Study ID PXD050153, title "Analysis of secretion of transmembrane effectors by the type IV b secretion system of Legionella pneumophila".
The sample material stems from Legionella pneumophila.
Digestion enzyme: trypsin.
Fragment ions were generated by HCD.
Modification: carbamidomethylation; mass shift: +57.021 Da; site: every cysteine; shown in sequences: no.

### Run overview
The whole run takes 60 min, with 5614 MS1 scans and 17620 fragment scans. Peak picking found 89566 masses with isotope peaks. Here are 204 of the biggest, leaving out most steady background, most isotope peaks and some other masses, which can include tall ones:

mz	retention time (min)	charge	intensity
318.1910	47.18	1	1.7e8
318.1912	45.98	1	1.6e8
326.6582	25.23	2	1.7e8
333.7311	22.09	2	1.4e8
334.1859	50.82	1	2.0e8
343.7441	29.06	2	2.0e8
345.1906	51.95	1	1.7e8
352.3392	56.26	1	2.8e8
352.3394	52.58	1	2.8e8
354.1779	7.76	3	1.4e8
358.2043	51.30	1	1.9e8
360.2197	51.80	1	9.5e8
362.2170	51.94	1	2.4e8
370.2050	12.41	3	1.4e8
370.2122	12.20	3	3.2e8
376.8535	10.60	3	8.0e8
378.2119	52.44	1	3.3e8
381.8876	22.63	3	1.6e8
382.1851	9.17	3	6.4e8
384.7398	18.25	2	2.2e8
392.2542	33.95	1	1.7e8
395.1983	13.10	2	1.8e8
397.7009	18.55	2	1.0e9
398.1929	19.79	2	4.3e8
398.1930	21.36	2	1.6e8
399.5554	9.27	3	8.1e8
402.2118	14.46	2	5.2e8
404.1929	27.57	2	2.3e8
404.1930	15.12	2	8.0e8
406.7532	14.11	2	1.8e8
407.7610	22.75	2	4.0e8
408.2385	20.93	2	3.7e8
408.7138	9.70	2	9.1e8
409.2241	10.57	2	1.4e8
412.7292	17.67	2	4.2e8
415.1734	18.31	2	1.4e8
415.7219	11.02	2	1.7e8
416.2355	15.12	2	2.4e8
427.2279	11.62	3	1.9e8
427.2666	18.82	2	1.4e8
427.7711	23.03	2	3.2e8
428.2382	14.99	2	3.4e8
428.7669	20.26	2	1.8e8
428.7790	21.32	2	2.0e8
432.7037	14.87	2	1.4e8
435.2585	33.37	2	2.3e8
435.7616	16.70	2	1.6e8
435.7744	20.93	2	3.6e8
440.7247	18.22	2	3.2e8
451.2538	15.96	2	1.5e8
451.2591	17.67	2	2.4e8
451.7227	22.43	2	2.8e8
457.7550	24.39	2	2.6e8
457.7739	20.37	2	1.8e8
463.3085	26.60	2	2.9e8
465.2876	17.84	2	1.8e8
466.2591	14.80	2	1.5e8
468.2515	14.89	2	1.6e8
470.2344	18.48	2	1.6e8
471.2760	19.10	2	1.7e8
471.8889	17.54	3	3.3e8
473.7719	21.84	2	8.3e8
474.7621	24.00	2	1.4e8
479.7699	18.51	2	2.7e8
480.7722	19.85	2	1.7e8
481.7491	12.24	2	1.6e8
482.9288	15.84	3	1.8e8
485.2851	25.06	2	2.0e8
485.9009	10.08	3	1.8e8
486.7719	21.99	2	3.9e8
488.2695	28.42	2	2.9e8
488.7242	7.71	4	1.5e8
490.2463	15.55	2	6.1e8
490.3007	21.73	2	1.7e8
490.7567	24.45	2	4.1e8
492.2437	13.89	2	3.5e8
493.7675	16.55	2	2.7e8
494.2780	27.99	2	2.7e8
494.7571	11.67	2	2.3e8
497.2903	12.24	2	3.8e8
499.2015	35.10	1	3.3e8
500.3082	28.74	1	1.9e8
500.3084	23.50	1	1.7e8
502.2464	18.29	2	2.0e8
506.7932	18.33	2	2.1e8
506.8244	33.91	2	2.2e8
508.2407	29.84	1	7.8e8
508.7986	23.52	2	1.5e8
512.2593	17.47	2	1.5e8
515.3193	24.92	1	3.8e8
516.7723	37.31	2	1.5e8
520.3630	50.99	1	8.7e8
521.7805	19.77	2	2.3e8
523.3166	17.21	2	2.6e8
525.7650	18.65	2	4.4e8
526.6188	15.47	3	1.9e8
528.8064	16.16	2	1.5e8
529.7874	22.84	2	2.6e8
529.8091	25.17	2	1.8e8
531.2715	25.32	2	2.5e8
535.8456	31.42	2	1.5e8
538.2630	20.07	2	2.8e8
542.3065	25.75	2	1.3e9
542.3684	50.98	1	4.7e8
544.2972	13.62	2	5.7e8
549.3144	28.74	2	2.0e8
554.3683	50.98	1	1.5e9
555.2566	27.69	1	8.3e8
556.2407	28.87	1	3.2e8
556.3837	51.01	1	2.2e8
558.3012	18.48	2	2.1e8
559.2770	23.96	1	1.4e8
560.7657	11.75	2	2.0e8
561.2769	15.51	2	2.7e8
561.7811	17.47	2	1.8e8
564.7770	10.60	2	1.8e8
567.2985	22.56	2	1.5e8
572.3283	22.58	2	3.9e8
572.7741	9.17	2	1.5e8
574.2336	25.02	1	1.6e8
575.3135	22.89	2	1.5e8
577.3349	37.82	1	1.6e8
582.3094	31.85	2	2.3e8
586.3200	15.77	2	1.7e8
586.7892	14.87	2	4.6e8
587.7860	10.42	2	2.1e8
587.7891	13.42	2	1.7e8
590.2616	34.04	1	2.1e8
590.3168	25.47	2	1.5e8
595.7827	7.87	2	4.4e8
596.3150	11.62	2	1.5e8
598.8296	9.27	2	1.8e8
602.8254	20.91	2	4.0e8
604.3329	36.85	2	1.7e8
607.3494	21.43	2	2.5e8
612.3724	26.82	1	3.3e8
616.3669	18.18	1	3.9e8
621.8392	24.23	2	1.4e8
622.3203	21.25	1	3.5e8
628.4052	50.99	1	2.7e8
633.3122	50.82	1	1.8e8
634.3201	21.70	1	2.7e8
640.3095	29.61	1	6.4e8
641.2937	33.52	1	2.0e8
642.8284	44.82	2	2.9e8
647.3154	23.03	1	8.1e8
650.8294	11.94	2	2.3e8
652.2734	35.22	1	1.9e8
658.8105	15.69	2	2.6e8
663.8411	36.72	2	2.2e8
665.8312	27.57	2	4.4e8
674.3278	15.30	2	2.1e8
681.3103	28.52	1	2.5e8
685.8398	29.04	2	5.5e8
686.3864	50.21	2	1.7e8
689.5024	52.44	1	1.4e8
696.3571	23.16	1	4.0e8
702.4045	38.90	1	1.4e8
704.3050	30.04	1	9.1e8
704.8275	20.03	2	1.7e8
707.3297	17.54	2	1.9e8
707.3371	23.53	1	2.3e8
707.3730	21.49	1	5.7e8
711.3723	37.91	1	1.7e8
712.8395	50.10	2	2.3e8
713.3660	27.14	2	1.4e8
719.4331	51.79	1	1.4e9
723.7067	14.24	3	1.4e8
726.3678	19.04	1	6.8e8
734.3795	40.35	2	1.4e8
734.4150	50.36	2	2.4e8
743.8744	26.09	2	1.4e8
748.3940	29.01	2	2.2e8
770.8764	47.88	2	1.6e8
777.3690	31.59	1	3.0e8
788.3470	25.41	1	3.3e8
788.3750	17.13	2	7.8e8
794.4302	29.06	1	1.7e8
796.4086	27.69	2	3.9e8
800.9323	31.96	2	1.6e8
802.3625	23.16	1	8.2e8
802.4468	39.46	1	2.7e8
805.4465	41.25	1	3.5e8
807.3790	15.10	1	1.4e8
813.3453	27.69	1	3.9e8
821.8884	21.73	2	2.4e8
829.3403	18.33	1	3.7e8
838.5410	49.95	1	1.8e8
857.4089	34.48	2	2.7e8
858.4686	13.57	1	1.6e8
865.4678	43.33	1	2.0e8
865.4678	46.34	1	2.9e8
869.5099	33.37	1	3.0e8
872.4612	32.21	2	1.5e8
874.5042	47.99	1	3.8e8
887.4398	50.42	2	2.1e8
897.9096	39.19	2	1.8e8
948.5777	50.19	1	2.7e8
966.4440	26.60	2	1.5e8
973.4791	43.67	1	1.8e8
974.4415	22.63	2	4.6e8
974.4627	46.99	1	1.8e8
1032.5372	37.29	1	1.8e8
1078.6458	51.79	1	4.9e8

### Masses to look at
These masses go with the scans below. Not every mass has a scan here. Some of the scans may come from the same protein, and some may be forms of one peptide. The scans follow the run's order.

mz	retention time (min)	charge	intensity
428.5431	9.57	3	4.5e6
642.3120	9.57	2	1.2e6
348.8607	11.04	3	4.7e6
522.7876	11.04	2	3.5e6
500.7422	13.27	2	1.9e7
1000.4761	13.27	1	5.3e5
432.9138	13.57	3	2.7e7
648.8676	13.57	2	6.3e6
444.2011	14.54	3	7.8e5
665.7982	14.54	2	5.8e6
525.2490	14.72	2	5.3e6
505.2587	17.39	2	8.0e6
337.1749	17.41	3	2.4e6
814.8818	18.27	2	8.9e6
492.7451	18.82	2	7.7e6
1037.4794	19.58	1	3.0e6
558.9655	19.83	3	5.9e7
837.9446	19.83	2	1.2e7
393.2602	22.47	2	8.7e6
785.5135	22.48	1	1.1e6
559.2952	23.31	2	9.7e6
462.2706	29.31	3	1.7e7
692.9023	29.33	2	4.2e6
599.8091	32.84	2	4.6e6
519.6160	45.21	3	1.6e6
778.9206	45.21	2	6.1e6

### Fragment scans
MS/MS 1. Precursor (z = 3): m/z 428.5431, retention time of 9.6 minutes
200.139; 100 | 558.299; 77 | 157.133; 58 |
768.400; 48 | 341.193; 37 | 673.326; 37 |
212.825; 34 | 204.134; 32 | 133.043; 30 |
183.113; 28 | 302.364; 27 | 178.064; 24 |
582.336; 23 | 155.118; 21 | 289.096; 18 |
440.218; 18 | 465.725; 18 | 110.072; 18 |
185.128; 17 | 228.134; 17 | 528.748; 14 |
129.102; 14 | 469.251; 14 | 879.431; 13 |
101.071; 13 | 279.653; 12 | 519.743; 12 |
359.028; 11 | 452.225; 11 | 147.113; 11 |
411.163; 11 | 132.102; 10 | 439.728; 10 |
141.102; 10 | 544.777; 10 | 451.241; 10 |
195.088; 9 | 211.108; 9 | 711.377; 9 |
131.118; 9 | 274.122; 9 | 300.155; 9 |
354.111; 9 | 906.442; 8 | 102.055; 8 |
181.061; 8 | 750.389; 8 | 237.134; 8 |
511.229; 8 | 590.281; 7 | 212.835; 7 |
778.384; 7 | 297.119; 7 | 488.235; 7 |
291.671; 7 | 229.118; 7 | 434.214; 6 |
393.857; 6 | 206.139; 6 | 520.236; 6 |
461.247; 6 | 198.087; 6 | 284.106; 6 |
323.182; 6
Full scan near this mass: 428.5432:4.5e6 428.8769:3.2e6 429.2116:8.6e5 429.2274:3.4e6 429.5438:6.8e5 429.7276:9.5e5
What it could be: {"NLCQGEIQHGK": 0.99}
Source protein: Type II secretion system protein L (JBJ86_07570, A0AAN5T0K9)
Peaks accounted for:
m/z 147.113: y1 +K
m/z 204.134: y2 +G
m/z 341.193: y3 +H
m/z 469.251: y4 +Q
m/z 582.336: y5 +I
m/z 291.671: y5(2+)
m/z 711.377: y6 +E
m/z 768.400: y7 +G
m/z 528.748: y9(2+) +CQ
m/z 228.134: b2 +NL
m/z 129.102: y1-18
m/z 323.182: y3-18
m/z 451.241: y4-18
m/z 452.225: y4-17
m/z 750.389: y7-18
m/z 879.431: y8-17
m/z 439.728: y8-18(2+)
m/z 440.218: y8-17(2+)
m/z 519.743: y9-18(2+)
m/z 520.236: y9-17(2+)
m/z 211.108: b2-17
m/z 200.139: a2
m/z 300.155: internal GEI
m/z 101.071: Imm-Q
m/z 102.055: Imm-E
m/z 110.072: Imm-H
m/z 133.043: Imm-C(cam)

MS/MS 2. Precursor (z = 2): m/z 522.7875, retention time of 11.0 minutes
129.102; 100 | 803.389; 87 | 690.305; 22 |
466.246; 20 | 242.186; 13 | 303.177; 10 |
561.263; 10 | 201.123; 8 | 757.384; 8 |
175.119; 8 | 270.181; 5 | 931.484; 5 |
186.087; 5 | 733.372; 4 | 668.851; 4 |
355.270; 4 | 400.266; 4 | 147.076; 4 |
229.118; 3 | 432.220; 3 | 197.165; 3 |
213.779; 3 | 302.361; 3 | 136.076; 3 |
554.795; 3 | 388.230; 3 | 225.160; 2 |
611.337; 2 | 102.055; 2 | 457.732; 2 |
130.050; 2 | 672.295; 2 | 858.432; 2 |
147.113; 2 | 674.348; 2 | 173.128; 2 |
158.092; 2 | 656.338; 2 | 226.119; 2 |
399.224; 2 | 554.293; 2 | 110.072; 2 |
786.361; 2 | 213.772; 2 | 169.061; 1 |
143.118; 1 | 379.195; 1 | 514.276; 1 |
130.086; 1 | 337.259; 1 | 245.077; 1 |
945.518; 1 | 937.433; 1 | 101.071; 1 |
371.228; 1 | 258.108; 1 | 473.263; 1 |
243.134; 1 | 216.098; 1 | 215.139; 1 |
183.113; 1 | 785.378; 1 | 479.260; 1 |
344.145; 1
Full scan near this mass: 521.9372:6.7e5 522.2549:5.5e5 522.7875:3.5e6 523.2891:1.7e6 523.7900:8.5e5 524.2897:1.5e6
What it could be: {"IKLEEEQR": 0.99}
Source protein: Lgt1 glycosyltransferase domain-containing protein (JBJ86_03425, A0AAN5PF06)
Peaks accounted for:
m/z 175.119: y1 +R
m/z 303.177: y2 +Q
m/z 432.220: y3 +E
m/z 561.263: y4 +E
m/z 690.305: y5 +E
m/z 803.389: y6 +L
m/z 931.484: y7 +K
m/z 466.246: y7(2+)
m/z 242.186: b2 +IK
m/z 355.270: b3 +L
m/z 158.092: y1-17
m/z 672.295: y5-18
m/z 785.378: y6-18
m/z 786.361: y6-17
m/z 457.732: y7-17(2+)
m/z 225.160: b2-17
m/z 337.259: b3-18
m/z 514.276: parent-17(2+)
m/z 215.139: internal LE-28
m/z 243.134: internal LE
m/z 258.108: internal EQ
m/z 371.228: internal KLE
m/z 101.071: Imm-Q
m/z 102.055: Imm-E

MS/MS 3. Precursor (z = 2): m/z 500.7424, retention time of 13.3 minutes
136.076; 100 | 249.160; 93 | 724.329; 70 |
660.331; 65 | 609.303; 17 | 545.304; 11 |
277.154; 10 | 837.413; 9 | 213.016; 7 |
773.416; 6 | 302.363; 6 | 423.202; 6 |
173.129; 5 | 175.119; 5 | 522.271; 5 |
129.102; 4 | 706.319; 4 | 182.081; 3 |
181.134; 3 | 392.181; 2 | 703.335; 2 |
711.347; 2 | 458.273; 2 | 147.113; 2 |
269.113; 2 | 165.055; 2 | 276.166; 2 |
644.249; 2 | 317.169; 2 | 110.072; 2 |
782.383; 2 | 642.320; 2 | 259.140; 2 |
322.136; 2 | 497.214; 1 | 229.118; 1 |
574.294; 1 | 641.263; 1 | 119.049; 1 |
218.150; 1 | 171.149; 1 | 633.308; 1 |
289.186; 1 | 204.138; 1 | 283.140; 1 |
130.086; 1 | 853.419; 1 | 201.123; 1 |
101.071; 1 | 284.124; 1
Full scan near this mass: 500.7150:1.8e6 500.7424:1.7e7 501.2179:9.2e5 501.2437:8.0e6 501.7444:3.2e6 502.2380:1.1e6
What it could be: {"YIDSVM(+15.99)TR": 0.99}
Source protein: Protein translocase subunit SecY (secY, A0A2S6FBB3)
Peaks accounted for:
m/z 175.119: y1 +R
m/z 276.166: y2 +T
m/z 423.202: y3 +M(+15.99)
m/z 522.271: y4 +V
m/z 609.303: y5 +S
m/z 724.329: y6 +D
m/z 837.413: y7 +I
m/z 277.154: b2 +YI
m/z 392.181: b3 +D
m/z 458.273: y4-64
m/z 545.304: y5-64
m/z 660.331: y6-64
m/z 706.319: y6-18
m/z 773.416: y7-64
m/z 249.160: a2
m/z 201.123: internal ID-28
m/z 229.118: internal ID
m/z 136.076: Imm-Y

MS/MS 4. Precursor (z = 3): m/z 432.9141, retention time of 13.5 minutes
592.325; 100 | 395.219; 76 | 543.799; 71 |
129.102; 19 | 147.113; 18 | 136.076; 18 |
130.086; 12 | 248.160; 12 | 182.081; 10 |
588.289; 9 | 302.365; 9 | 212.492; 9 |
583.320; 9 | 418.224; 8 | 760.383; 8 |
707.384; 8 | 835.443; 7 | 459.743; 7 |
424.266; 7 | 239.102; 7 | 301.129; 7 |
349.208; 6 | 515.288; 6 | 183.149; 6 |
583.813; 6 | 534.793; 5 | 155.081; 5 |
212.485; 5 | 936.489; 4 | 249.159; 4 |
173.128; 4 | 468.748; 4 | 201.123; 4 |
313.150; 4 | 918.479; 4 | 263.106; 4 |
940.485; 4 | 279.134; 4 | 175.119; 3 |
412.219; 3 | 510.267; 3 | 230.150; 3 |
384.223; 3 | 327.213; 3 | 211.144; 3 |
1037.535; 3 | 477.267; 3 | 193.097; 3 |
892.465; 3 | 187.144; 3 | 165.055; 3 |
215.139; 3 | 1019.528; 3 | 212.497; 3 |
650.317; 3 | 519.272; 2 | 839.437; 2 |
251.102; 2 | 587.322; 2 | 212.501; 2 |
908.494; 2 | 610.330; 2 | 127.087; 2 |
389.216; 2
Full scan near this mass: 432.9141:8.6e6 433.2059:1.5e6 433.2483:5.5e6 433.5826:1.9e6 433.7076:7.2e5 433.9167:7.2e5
What it could be: {"IPGIRPGEQTTK": 0.99}
Source protein: Protein translocase subunit SecY (secY, A0A2S6FBB3)
Peaks accounted for:
m/z 147.113: y1 +K
m/z 248.160: y2 +T
m/z 349.208: y3 +T
m/z 477.267: y4 +Q
m/z 760.383: y7 +PGE
m/z 515.288: y9(2+) +IR
m/z 543.799: y10(2+) +G
m/z 592.325: y11(2+) +P
m/z 395.219: y11(3+)
m/z 211.144: b2 +IP
m/z 129.102: y1-18
m/z 130.086: y1-17
m/z 230.150: y2-18
m/z 534.793: y10-18(2+)
m/z 583.320: y11-18(2+)
m/z 583.813: y11-17(2+)
m/z 183.149: a2
m/z 127.087: internal PG-28
m/z 155.081: internal PG
m/z 327.213: internal GIR
m/z 424.266: internal PGIR

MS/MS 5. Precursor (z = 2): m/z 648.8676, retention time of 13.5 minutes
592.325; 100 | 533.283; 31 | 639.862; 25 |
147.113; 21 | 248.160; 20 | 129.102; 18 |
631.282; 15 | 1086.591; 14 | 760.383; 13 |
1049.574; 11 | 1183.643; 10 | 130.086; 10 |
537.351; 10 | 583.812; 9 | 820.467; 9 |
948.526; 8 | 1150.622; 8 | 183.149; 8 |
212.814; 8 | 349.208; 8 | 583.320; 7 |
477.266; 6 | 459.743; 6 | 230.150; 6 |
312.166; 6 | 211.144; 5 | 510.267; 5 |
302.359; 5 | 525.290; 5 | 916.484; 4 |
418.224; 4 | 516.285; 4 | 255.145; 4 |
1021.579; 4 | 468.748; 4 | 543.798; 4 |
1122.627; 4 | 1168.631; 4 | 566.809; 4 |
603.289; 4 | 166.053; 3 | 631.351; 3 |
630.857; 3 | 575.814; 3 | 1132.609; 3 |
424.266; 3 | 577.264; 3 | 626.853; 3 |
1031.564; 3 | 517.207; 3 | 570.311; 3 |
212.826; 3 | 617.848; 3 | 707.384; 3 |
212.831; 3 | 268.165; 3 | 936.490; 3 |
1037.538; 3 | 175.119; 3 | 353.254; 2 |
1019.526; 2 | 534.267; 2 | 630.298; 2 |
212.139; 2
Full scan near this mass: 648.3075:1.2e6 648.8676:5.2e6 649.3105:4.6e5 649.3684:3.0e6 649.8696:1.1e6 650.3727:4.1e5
Same neutral mass as scan 4, in a different charge state and at about the same time. Recurring here: scan 4's b2, y1, y2, y3, y4, y7, y10(2+) and y11(2+).
What it could be: {"IPGIRPGEQTTK": 0.99}
Source protein: Protein translocase subunit SecY (secY, A0A2S6FBB3)
Peaks accounted for:
m/z 147.113: y1 +K
m/z 248.160: y2 +T
m/z 349.208: y3 +T
m/z 477.266: y4 +Q
m/z 760.383: y7 +PGE
m/z 916.484: y8 +R
m/z 1086.591: y10 +GI
m/z 543.798: y10(2+)
m/z 1183.643: y11 +P
m/z 592.325: y11(2+)
m/z 211.144: b2 +IP
m/z 268.165: b3 +G
m/z 537.351: b5 +IR
m/z 820.467: b8 +PGE
m/z 948.526: b9 +Q
m/z 1049.574: b10 +T
m/z 525.290: b10(2+)
m/z 1150.622: b11 +T
m/z 575.814: b11(2+)
m/z 129.102: y1-18
m/z 130.086: y1-17
m/z 230.150: y2-18
m/z 583.320: y11-18(2+)
m/z 583.812: y11-17(2+)
m/z 1031.564: b10-18
m/z 516.285: b10-18(2+)
m/z 1132.609: b11-18
m/z 566.809: b11-18(2+)
m/z 183.149: a2
m/z 1021.579: a10
m/z 1122.627: a11
m/z 639.862: parent-18(2+)
m/z 424.266: internal PGIR

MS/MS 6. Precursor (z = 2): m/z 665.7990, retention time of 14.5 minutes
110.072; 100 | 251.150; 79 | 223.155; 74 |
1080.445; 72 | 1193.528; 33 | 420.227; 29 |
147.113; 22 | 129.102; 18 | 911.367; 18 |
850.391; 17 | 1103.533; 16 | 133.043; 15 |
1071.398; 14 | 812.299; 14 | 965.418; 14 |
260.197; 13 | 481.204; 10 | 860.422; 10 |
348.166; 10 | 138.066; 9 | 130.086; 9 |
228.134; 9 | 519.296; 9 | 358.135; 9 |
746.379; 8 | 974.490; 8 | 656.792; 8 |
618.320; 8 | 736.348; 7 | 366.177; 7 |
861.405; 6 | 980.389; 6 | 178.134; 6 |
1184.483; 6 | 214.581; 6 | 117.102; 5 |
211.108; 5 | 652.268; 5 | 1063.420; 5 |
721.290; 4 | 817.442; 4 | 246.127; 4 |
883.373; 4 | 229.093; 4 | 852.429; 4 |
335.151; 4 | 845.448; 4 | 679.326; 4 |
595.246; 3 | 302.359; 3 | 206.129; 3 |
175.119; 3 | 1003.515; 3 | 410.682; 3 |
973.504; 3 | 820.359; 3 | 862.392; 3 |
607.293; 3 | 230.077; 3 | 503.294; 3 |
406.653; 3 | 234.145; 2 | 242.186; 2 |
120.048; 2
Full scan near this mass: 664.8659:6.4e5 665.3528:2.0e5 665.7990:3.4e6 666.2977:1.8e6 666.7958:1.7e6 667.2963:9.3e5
What it could be: {"HLDDNGCVCLK": 0.99}
Source protein: Type II secretion system protein L (JBJ86_07570, A0AAN5T0K9)
Peaks accounted for:
m/z 147.113: y1 +K
m/z 260.197: y2 +L
m/z 420.227: y3 +C
m/z 519.296: y4 +V
m/z 679.326: y5 +C
m/z 736.348: y6 +G
m/z 850.391: y7 +N
m/z 965.418: y8 +D
m/z 1080.445: y9 +D
m/z 1193.528: y10 +L
m/z 251.150: b2 +HL
m/z 366.177: b3 +D
m/z 481.204: b4 +D
m/z 595.246: b5 +N
m/z 652.268: b6 +G
m/z 812.299: b7 +C
m/z 406.653: b7(2+)
m/z 911.367: b8 +V
m/z 1071.398: b9 +C
m/z 1184.483: b10 +L
m/z 129.102: y1-18
m/z 130.086: y1-17
m/z 242.186: y2-18
m/z 1063.420: y9-17
m/z 348.166: b3-18
m/z 223.155: a2
m/z 883.373: a8
m/z 656.792: parent-18(2+)
m/z 230.077: internal DN
m/z 110.072: Imm-H
m/z 133.043: Imm-C(cam)

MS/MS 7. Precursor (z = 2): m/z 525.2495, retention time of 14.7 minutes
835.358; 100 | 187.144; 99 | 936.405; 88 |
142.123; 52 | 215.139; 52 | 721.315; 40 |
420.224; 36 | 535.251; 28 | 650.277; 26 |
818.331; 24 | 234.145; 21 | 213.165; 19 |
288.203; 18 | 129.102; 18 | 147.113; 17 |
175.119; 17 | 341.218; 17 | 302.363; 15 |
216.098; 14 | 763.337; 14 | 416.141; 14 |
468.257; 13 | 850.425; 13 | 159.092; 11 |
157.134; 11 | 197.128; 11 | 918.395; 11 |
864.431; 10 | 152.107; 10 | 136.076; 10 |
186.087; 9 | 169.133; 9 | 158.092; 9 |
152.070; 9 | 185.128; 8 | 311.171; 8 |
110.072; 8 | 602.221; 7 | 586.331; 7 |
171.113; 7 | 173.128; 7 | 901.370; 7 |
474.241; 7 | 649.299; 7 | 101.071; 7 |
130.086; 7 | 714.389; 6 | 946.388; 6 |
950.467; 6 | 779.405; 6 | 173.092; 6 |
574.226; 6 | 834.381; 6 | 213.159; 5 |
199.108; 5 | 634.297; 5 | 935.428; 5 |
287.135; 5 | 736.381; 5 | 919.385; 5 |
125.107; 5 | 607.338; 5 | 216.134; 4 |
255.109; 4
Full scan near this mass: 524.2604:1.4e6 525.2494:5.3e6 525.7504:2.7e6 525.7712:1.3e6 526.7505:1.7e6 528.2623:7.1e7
What it could be: {"ITNADDWSK": 0.99}
Source protein: Effector protein MavE (mavE, Q5ZT21)
Peaks accounted for:
m/z 147.113: y1 +K
m/z 234.145: y2 +S
m/z 420.224: y3 +W
m/z 535.251: y4 +D
m/z 650.277: y5 +D
m/z 721.315: y6 +A
m/z 835.358: y7 +N
m/z 936.405: y8 +T
m/z 215.139: b2 +IT
m/z 129.102: y1-18
m/z 130.086: y1-17
m/z 216.134: y2-18
m/z 818.331: y7-17
m/z 918.395: y8-18
m/z 919.385: y8-17
m/z 197.128: b2-18
m/z 311.171: b3-18
m/z 187.144: a2
m/z 158.092: internal NA-28
m/z 186.087: internal NA
m/z 216.098: internal TN
m/z 287.135: internal TNA
m/z 416.141: internal NADD
m/z 159.092: Imm-W

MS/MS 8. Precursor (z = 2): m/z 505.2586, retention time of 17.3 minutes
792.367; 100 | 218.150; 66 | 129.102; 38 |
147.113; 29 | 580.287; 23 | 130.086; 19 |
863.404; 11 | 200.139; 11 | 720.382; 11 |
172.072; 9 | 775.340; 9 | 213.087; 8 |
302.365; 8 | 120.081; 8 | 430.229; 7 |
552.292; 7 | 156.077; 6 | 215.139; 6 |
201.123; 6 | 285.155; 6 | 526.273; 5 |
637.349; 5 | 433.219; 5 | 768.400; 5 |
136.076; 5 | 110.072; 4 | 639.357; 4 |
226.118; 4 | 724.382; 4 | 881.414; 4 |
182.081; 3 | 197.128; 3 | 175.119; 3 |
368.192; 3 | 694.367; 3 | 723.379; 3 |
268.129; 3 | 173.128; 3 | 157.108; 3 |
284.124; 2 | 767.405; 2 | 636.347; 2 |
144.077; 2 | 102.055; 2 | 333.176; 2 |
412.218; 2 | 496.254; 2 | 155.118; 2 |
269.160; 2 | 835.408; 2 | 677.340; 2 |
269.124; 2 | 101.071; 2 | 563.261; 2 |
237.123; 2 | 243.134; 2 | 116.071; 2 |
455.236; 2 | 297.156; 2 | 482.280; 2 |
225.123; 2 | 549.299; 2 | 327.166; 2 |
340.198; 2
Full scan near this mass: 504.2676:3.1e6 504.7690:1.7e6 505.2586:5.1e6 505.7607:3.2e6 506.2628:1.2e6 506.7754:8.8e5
What it could be: {"REFFPDAK": 0.99}
Source protein: Type II secretion system protein L (JBJ86_07570, A0AAN5T0K9)
Peaks accounted for:
m/z 147.113: y1 +K
m/z 218.150: y2 +A
m/z 333.176: y3 +D
m/z 430.229: y4 +P
m/z 433.219: b3 +REF
m/z 580.287: b4 +F
m/z 677.340: b5 +P
m/z 792.367: b6 +D
m/z 863.404: b7 +A
m/z 129.102: y1-18
m/z 130.086: y1-17
m/z 200.139: y2-18
m/z 201.123: y2-17
m/z 412.218: y4-18
m/z 269.124: b2-17
m/z 563.261: b4-17
m/z 775.340: b6-17
m/z 552.292: a4
m/z 835.408: a7
m/z 496.254: parent-18(2+)
m/z 213.087: internal PD
m/z 284.124: internal PDA
m/z 102.055: Imm-E
m/z 120.081: Imm-F

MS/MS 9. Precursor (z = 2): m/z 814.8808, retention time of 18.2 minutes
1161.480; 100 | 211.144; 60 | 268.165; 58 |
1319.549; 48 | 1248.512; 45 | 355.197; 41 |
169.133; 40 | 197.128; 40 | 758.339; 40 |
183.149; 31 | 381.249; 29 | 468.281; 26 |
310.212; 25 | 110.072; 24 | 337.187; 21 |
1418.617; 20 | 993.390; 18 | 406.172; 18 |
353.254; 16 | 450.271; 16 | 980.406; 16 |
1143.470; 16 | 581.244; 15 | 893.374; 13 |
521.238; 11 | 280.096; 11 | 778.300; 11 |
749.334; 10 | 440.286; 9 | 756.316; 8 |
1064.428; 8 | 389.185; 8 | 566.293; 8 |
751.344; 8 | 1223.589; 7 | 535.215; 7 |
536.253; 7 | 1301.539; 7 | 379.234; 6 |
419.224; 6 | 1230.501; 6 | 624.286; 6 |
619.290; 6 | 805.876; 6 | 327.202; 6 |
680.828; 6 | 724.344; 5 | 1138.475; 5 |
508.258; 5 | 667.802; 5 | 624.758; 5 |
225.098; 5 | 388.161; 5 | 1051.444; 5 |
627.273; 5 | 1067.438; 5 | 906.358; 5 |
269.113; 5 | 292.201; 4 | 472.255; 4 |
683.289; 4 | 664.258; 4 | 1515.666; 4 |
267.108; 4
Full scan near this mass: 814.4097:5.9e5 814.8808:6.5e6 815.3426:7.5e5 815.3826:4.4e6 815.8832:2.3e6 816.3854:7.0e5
What it could be: {"IPVASPASQNEEHSY": 0.99}
Source protein: Type II secretion system protein L (JBJ86_07570, A0AAN5T0K9)
Peaks accounted for:
m/z 269.113: y2 +SY
m/z 406.172: y3 +H
m/z 535.215: y4 +E
m/z 664.258: y5 +E
m/z 778.300: y6 +N
m/z 906.358: y7 +Q
m/z 993.390: y8 +S
m/z 1064.428: y9 +A
m/z 1161.480: y10 +P
m/z 581.244: y10(2+)
m/z 1248.512: y11 +S
m/z 624.758: y11(2+)
m/z 1319.549: y12 +A
m/z 1418.617: y13 +V
m/z 1515.666: y14 +P
m/z 758.339: y14(2+)
m/z 211.144: b2 +IP
m/z 310.212: b3 +V
m/z 381.249: b4 +A
m/z 468.281: b5 +S
m/z 1223.589: b12
m/z 680.828: b13(2+) +H
m/z 724.344: b14(2+) +S
m/z 388.161: y3-18
m/z 1143.470: y10-18
m/z 1230.501: y11-18
m/z 1301.539: y12-18
m/z 749.334: y14-18(2+)
m/z 292.201: b3-18
m/z 450.271: b5-18
m/z 183.149: a2
m/z 353.254: a4
m/z 440.286: a5
m/z 805.876: parent-18(2+)
m/z 169.133: internal PV-28
m/z 197.128: internal PV
m/z 225.098: internal HS
m/z 267.108: internal EH
m/z 268.165: internal PVA
m/z 355.197: internal PVAS
m/z 627.273: internal PASQNE
m/z 110.072: Imm-H

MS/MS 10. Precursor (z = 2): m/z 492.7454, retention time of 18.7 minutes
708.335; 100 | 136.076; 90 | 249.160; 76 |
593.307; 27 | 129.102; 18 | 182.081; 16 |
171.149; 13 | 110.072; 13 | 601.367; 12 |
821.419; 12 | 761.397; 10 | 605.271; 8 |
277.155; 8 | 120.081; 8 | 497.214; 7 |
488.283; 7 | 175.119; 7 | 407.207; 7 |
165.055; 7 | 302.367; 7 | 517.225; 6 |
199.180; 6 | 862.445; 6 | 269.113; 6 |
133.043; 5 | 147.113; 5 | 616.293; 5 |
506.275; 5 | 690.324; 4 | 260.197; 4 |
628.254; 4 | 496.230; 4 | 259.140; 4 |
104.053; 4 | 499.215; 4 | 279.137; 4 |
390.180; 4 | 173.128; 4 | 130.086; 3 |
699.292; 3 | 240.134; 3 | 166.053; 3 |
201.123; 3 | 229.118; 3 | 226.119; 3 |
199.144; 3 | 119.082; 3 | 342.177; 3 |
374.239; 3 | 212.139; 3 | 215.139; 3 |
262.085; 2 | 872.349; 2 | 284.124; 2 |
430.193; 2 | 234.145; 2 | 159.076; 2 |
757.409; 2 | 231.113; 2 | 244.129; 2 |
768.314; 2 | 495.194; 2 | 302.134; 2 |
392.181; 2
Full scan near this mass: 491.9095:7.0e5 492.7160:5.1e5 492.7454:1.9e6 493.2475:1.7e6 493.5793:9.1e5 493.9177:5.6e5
Relative to scan 3, the neutral mass is about 15.99 Da lighter. Recurring here: that scan's b2, b3 and y1. Shifted by that mass: scan 3's y3 to 407.207, y4 to 506.275, y5 to 593.307, y6 to 708.335, y7 to 821.419.
What it could be: {"YIDSVMTR": 0.99}
Source protein: Protein translocase subunit SecY (secY, A0A2S6FBB3)
Peaks accounted for:
m/z 175.119: y1 +R
m/z 407.207: y3 +MT
m/z 506.275: y4 +V
m/z 593.307: y5 +S
m/z 708.335: y6 +D
m/z 821.419: y7 +I
m/z 277.155: b2 +YI
m/z 392.181: b3 +D
m/z 390.180: y3-17
m/z 690.324: y6-18
m/z 249.160: a2
m/z 201.123: internal ID-28
m/z 229.118: internal ID
m/z 284.124: internal DSV-18
m/z 302.134: internal DSV
m/z 104.053: Imm-M
m/z 136.076: Imm-Y
Likely co-fragmented peptide: DKGESVTCLNNLK (3+), giving y1 147.113, b2 244.129, y2 260.197, y3 374.239, b4 430.193, y4 488.283, b5 517.225, y5 601.367, b6 616.293, y6 761.397, y7 862.445

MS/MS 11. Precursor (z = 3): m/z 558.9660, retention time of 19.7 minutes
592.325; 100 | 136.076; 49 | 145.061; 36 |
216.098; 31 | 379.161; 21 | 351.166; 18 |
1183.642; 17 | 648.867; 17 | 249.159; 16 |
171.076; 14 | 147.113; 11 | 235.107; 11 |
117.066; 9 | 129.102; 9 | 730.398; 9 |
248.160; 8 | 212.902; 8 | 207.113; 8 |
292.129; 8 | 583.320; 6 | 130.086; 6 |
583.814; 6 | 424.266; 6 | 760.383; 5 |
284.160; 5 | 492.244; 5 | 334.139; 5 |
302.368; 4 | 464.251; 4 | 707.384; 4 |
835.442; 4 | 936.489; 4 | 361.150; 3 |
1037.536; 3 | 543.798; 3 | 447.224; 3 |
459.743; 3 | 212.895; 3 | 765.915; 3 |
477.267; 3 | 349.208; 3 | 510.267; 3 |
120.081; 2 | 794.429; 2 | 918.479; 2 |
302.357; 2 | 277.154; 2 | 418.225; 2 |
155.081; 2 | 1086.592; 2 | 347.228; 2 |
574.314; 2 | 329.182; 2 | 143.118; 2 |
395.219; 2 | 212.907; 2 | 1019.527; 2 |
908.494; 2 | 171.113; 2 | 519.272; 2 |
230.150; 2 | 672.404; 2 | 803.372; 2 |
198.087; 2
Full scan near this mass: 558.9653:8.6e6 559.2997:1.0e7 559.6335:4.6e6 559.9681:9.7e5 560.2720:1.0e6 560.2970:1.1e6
Relative to scan 5, this peptide measures about 378.16 Da heavier. Recurring here: that scan's y2, y3, y4, y7, y10, y10(2+), y11 and y11(2+).
What it could be: {"SGAYIPGIRPGEQTTK": 0.99}
Source protein: Protein translocase subunit SecY (secY, A0A2S6FBB3)
Peaks accounted for:
m/z 147.113: y1 +K
m/z 248.160: y2 +T
m/z 349.208: y3 +T
m/z 477.267: y4 +Q
m/z 760.383: y7 +PGE
m/z 1086.592: y10 +GIR
m/z 543.798: y10(2+)
m/z 1183.642: y11 +P
m/z 592.325: y11(2+)
m/z 648.867: y12(2+) +I
m/z 730.398: y13(2+) +Y
m/z 765.915: y14(2+) +A
m/z 794.429: y15(2+) +G
m/z 145.061: b2 +SG
m/z 216.098: b3 +A
m/z 379.161: b4 +Y
m/z 492.244: b5 +I
m/z 129.102: y1-18
m/z 130.086: y1-17
m/z 230.150: y2-18
m/z 583.320: y11-18(2+)
m/z 583.814: y11-17(2+)
m/z 198.087: b3-18
m/z 361.150: b4-18
m/z 117.066: a2
m/z 351.166: a4
m/z 464.251: a5
m/z 143.118: internal GI-28
m/z 155.081: internal PG
m/z 171.113: internal GI
m/z 207.113: internal AY-28
m/z 235.107: internal AY
m/z 249.159: internal YI-28
m/z 277.154: internal YI
m/z 292.129: internal GAY
m/z 424.266: internal PGIR
m/z 136.076: Imm-Y

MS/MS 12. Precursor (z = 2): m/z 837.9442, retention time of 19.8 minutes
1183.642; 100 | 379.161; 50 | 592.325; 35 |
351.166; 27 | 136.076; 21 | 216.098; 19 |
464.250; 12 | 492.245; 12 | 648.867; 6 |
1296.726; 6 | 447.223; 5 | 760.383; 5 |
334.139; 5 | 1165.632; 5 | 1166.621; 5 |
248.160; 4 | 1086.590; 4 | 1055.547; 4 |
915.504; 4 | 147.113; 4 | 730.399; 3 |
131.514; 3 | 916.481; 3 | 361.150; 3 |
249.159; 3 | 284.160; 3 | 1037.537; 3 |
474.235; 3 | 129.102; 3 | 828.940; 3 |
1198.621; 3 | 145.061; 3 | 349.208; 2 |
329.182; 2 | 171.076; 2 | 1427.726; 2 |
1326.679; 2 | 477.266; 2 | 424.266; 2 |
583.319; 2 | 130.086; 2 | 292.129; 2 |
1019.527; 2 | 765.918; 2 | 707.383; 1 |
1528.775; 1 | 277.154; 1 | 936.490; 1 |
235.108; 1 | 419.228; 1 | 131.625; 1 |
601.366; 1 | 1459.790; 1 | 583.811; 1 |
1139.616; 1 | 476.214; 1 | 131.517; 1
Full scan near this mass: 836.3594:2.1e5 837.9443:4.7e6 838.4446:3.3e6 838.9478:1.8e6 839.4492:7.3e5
The same neutral mass as scan 11, at another charge and at about the same time. Shared peaks include that scan's y4, y7, y10, y11, y11(2+), y12(2+), y13(2+) and y14(2+).
What it could be: {"SGAYIPGIRPGEQTTK": 0.99}
Source protein: Protein translocase subunit SecY (secY, A0A2S6FBB3)
Peaks accounted for:
m/z 147.113: y1 +K
m/z 248.160: y2 +T
m/z 349.208: y3 +T
m/z 477.266: y4 +Q
m/z 760.383: y7 +PGE
m/z 916.481: y8 +R
m/z 1086.590: y10 +GI
m/z 1183.642: y11 +P
m/z 592.325: y11(2+)
m/z 1296.726: y12 +I
m/z 648.867: y12(2+)
m/z 1459.790: y13 +Y
m/z 730.399: y13(2+)
m/z 765.918: y14(2+) +A
m/z 145.061: b2 +SG
m/z 216.098: b3 +A
m/z 379.161: b4 +Y
m/z 492.245: b5 +I
m/z 915.504: b9
m/z 1198.621: b12 +PGE
m/z 1326.679: b13 +Q
m/z 1427.726: b14 +T
m/z 1528.775: b15 +T
m/z 129.102: y1-18
m/z 130.086: y1-17
m/z 1165.632: y11-18
m/z 1166.621: y11-17
m/z 583.319: y11-18(2+)
m/z 583.811: y11-17(2+)
m/z 361.150: b4-18
m/z 474.235: b5-18
m/z 351.166: a4
m/z 464.250: a5
m/z 828.940: parent-18(2+)
m/z 235.108: internal AY
m/z 249.159: internal YI-28
m/z 277.154: internal YI
m/z 292.129: internal GAY
m/z 424.266: internal PGIR
m/z 136.076: Imm-Y

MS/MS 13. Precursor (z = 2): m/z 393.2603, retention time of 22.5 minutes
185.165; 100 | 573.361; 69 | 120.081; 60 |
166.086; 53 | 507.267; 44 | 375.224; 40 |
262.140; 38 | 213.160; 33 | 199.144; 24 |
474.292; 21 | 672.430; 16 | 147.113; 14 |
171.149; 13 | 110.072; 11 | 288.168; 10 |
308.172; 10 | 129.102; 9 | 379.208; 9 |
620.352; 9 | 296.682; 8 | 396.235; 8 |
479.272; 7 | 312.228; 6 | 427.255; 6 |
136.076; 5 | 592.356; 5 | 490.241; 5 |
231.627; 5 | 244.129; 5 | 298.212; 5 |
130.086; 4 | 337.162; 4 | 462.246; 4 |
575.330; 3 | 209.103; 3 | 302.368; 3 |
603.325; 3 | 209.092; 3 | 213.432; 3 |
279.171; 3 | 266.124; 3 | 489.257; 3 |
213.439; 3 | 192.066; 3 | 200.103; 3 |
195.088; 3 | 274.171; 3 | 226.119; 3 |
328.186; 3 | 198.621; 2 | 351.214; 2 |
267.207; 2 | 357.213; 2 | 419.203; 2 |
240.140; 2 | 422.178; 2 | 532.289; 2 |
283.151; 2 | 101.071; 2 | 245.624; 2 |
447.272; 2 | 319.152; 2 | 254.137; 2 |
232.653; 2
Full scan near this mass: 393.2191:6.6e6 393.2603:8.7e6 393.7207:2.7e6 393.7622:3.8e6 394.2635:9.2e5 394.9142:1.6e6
What it could be: {"LVVVIDK": 0.99}
Source protein: Type II secretion system protein L (JBJ86_07570, A0AAN5T0K9)
Peaks accounted for:
m/z 147.113: y1 +K
m/z 262.140: y2 +D
m/z 375.224: y3 +I
m/z 474.292: y4 +V
m/z 573.361: y5 +V
m/z 672.430: y6 +V
m/z 213.160: b2 +LV
m/z 312.228: b3 +V
m/z 129.102: y1-18
m/z 130.086: y1-17
m/z 244.129: y2-18
m/z 357.213: y3-18
m/z 185.165: a2
m/z 171.149: internal VV-28
m/z 199.144: internal VV
m/z 298.212: internal VVV
m/z 328.186: internal VID
m/z 427.255: internal VVID

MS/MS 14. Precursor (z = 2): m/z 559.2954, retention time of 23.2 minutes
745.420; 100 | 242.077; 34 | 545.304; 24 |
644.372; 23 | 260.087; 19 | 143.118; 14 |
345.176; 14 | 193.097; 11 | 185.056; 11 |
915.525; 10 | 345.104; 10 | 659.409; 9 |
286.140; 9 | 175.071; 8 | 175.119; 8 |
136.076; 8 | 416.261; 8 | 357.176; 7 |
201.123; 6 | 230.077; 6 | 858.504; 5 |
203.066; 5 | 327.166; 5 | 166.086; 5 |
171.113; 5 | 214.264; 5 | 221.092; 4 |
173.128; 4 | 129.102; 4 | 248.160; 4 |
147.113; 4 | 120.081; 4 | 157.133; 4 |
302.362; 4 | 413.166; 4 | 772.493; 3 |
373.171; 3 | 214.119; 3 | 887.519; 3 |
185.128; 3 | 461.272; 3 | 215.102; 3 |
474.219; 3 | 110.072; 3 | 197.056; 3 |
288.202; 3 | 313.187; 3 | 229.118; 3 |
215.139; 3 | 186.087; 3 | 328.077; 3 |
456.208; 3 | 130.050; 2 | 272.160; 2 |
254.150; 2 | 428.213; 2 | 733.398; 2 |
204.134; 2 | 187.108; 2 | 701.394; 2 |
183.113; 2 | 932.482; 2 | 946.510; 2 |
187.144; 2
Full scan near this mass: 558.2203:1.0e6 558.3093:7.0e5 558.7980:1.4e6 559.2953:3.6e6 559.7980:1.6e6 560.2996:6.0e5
What it could be: {"DSGITVEQLR": 0.99}
Source protein: Type II secretion system protein L (JBJ86_07570, A0AAN5T0K9)
Peaks accounted for:
m/z 175.119: y1 +R
m/z 288.202: y2 +L
m/z 416.261: y3 +Q
m/z 545.304: y4 +E
m/z 644.372: y5 +V
m/z 745.420: y6 +T
m/z 858.504: y7 +I
m/z 915.525: y8 +G
m/z 203.066: b2 +DS
m/z 260.087: b3 +G
m/z 373.171: b4 +I
m/z 474.219: b5 +T
m/z 185.056: b2-18
m/z 242.077: b3-18
m/z 456.208: b5-18
m/z 175.071: a2
m/z 345.176: a4
m/z 143.118: internal GI-28
m/z 171.113: internal GI
m/z 173.128: internal TV-28
m/z 183.113: internal TV-18
m/z 187.144: internal IT-28
m/z 201.123: internal TV
m/z 215.139: internal IT
m/z 229.118: internal VE
m/z 254.150: internal GIT-18
m/z 272.160: internal GIT
m/z 357.176: internal VEQ

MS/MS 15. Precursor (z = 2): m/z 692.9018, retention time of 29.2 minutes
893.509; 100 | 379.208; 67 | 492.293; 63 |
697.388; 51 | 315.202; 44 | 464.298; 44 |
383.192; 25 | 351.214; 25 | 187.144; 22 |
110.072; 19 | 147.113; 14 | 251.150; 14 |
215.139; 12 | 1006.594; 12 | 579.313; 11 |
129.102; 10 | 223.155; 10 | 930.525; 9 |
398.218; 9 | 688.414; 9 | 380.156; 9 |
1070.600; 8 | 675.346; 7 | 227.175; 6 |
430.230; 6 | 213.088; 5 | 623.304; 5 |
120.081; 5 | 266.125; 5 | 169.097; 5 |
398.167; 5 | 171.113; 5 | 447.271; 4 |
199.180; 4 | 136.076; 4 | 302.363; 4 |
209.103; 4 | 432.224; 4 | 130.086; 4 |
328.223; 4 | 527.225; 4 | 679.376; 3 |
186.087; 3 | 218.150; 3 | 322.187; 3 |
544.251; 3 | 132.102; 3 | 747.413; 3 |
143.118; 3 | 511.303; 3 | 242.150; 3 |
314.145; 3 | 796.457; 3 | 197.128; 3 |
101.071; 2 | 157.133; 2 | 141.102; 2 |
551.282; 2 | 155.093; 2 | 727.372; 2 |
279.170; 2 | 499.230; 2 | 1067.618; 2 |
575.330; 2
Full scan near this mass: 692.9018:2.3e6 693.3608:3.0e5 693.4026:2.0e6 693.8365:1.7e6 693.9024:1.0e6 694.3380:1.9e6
What it could be: {"LGAHIPVPGLDPAK": 0.99}
Source protein: Protein translocase subunit SecY (secY, A0A2S6FBB3)
Peaks accounted for:
m/z 147.113: y1 +K
m/z 218.150: y2 +A
m/z 315.202: y3 +P
m/z 430.230: y4 +D
m/z 697.388: y7 +PGL
m/z 796.457: y8 +V
m/z 893.509: y9 +P
m/z 1006.594: y10 +I
m/z 171.113: b2 +LG
m/z 242.150: b3 +A
m/z 379.208: b4 +H
m/z 492.293: b5 +I
m/z 688.414: b7 +PV
m/z 1070.600: b11
m/z 129.102: y1-18
m/z 130.086: y1-17
m/z 679.376: y7-18
m/z 575.330: b12-18(2+)
m/z 143.118: a2
m/z 351.214: a4
m/z 464.298: a5
m/z 141.102: internal PA-28
m/z 169.097: internal PA
m/z 197.128: internal PV
m/z 209.103: internal AH
m/z 213.088: internal DP
m/z 223.155: internal HI-28
m/z 251.150: internal HI
m/z 266.125: internal GAH
m/z 322.187: internal AHI
m/z 383.192: internal PGLD
m/z 447.271: internal HIPV
m/z 551.282: internal PGLDPA
m/z 579.313: internal PVPGLD
m/z 110.072: Imm-H

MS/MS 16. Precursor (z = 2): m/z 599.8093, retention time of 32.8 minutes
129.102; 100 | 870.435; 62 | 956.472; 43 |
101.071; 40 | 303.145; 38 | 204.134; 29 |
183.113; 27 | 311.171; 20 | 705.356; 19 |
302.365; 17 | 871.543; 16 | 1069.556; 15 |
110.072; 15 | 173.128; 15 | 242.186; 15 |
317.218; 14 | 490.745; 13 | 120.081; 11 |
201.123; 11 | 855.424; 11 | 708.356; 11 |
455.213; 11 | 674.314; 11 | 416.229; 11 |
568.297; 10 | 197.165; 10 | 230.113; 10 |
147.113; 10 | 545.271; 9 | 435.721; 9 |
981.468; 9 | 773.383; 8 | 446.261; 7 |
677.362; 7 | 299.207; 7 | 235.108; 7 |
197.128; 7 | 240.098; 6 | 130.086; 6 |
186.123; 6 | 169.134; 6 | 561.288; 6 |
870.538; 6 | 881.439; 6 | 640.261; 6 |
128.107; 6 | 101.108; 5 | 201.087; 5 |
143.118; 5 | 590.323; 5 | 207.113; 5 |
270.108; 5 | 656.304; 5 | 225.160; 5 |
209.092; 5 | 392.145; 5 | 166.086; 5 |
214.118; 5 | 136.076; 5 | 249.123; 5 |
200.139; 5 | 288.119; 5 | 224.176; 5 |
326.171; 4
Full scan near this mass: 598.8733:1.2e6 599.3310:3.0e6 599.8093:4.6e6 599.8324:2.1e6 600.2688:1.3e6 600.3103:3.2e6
What it could be: {"VTQPVEELHF": 0.99}
Source protein: Type II secretion system protein L (JBJ86_07570, A0AAN5T0K9)
Peaks accounted for:
m/z 166.086: y1 +F
m/z 303.145: y2 +H
m/z 416.229: y3 +L
m/z 545.271: y4 +E
m/z 674.314: y5 +E
m/z 773.383: y6 +V
m/z 870.435: y7 +P
m/z 435.721: y7(2+)
m/z 201.123: b2 +VT
m/z 656.304: y5-18
m/z 981.468: y8-17
m/z 490.745: y8-18(2+)
m/z 183.113: b2-18
m/z 311.171: b3-18
m/z 173.128: a2
m/z 326.171: internal PVE
m/z 455.213: internal PVEE
m/z 568.297: internal PVEEL
m/z 705.356: internal PVEELH
m/z 101.071: Imm-Q
m/z 110.072: Imm-H
m/z 120.081: Imm-F

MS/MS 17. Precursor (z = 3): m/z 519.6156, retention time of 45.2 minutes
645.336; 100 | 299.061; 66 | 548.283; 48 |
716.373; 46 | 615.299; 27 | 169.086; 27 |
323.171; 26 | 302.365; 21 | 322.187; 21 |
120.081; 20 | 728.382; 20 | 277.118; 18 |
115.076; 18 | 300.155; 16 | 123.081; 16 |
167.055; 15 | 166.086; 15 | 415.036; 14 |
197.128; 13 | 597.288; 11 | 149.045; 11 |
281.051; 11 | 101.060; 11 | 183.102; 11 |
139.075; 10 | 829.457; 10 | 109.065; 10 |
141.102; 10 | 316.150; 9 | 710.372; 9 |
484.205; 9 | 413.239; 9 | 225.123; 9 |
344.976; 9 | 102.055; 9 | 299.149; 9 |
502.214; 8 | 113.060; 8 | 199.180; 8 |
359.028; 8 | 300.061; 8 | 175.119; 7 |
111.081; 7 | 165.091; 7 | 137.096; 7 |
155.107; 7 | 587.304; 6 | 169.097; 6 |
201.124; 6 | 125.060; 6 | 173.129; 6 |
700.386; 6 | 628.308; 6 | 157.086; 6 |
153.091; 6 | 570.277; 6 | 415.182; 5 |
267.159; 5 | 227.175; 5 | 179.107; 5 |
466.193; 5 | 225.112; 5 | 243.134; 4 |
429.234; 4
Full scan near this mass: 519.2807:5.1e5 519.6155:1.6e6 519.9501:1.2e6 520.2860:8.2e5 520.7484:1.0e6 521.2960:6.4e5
What it could be: {"ISDLGELIAPPEFR": 0.99}
Source protein: Type II secretion system protein L (JBJ86_07570, A0AAN5T0K9)
Peaks accounted for:
m/z 175.119: y1 +R
m/z 322.187: y2 +F
m/z 548.283: y4 +PE
m/z 645.336: y5 +P
m/z 323.171: y5(2+)
m/z 716.373: y6 +A
m/z 829.457: y7 +I
m/z 201.124: b2 +IS
m/z 316.150: b3 +D
m/z 429.234: b4 +L
m/z 615.299: b6 +GE
m/z 728.382: b7 +L
m/z 628.308: y5-17
m/z 597.288: b6-18
m/z 710.372: b7-18
m/z 173.129: a2
m/z 587.304: a6
m/z 700.386: a7
m/z 141.102: internal AP-28
m/z 169.097: internal AP
m/z 199.180: internal LI-28
m/z 225.123: internal EL-18
m/z 227.175: internal LI
m/z 243.134: internal EL
m/z 277.118: internal EF
m/z 300.155: internal LGE
m/z 413.239: internal LGEL
m/z 415.182: internal DLGE
m/z 102.055: Imm-E
m/z 120.081: Imm-F

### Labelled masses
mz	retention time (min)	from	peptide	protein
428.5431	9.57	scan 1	NLCQGEIQHGK	Type II secretion system protein L (A0AAN5T0K9)
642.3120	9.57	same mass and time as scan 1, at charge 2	NLCQGEIQHGK	Type II secretion system protein L (A0AAN5T0K9)
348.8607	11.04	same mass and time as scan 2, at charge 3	IKLEEEQR	Lgt1 glycosyltransferase domain-containing protein (A0AAN5PF06)
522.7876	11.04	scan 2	IKLEEEQR	Lgt1 glycosyltransferase domain-containing protein (A0AAN5PF06)
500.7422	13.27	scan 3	YIDSVM(+15.99)TR	secY
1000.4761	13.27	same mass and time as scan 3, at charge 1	YIDSVM(+15.99)TR	secY
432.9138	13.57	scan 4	IPGIRPGEQTTK	secY
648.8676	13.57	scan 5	IPGIRPGEQTTK	secY
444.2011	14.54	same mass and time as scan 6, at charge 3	HLDDNGCVCLK	Type II secretion system protein L (A0AAN5T0K9)
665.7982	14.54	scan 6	HLDDNGCVCLK	Type II secretion system protein L (A0AAN5T0K9)
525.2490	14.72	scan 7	ITNADDWSK	mavE
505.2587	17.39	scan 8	REFFPDAK	Type II secretion system protein L (A0AAN5T0K9)
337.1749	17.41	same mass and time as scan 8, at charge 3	REFFPDAK	Type II secretion system protein L (A0AAN5T0K9)
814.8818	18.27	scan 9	IPVASPASQNEEHSY	Type II secretion system protein L (A0AAN5T0K9)
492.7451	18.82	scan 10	YIDSVMTR	secY
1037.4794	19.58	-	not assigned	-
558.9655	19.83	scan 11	SGAYIPGIRPGEQTTK	secY
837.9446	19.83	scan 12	SGAYIPGIRPGEQTTK	secY
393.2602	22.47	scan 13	LVVVIDK	Type II secretion system protein L (A0AAN5T0K9)
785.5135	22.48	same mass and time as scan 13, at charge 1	LVVVIDK	Type II secretion system protein L (A0AAN5T0K9)
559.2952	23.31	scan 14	DSGITVEQLR	Type II secretion system protein L (A0AAN5T0K9)
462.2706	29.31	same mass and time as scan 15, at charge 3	LGAHIPVPGLDPAK	secY
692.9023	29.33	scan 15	LGAHIPVPGLDPAK	secY
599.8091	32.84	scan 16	VTQPVEELHF	Type II secretion system protein L (A0AAN5T0K9)
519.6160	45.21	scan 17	ISDLGELIAPPEFR	Type II secretion system protein L (A0AAN5T0K9)
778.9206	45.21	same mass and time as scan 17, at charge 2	ISDLGELIAPPEFR	Type II secretion system protein L (A0AAN5T0K9)

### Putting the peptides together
- Scans 1, 6, 8, 9, 13, 14, 16 and 17: 8 peptides of Type II secretion system protein L (JBJ86_07570, A0AAN5T0K9). These scans cover residues 10-34, 84-93, 106-112, 187-201, 215-225, 275-282 and 319-328 of its 379 residues.
- Scans 3, 4, 5, 10, 11, 12 and 15: 4 peptides of Protein translocase subunit SecY (secY, A0A2S6FBB3). These scans cover residues 36-49 and 346-369 of its 444 residues.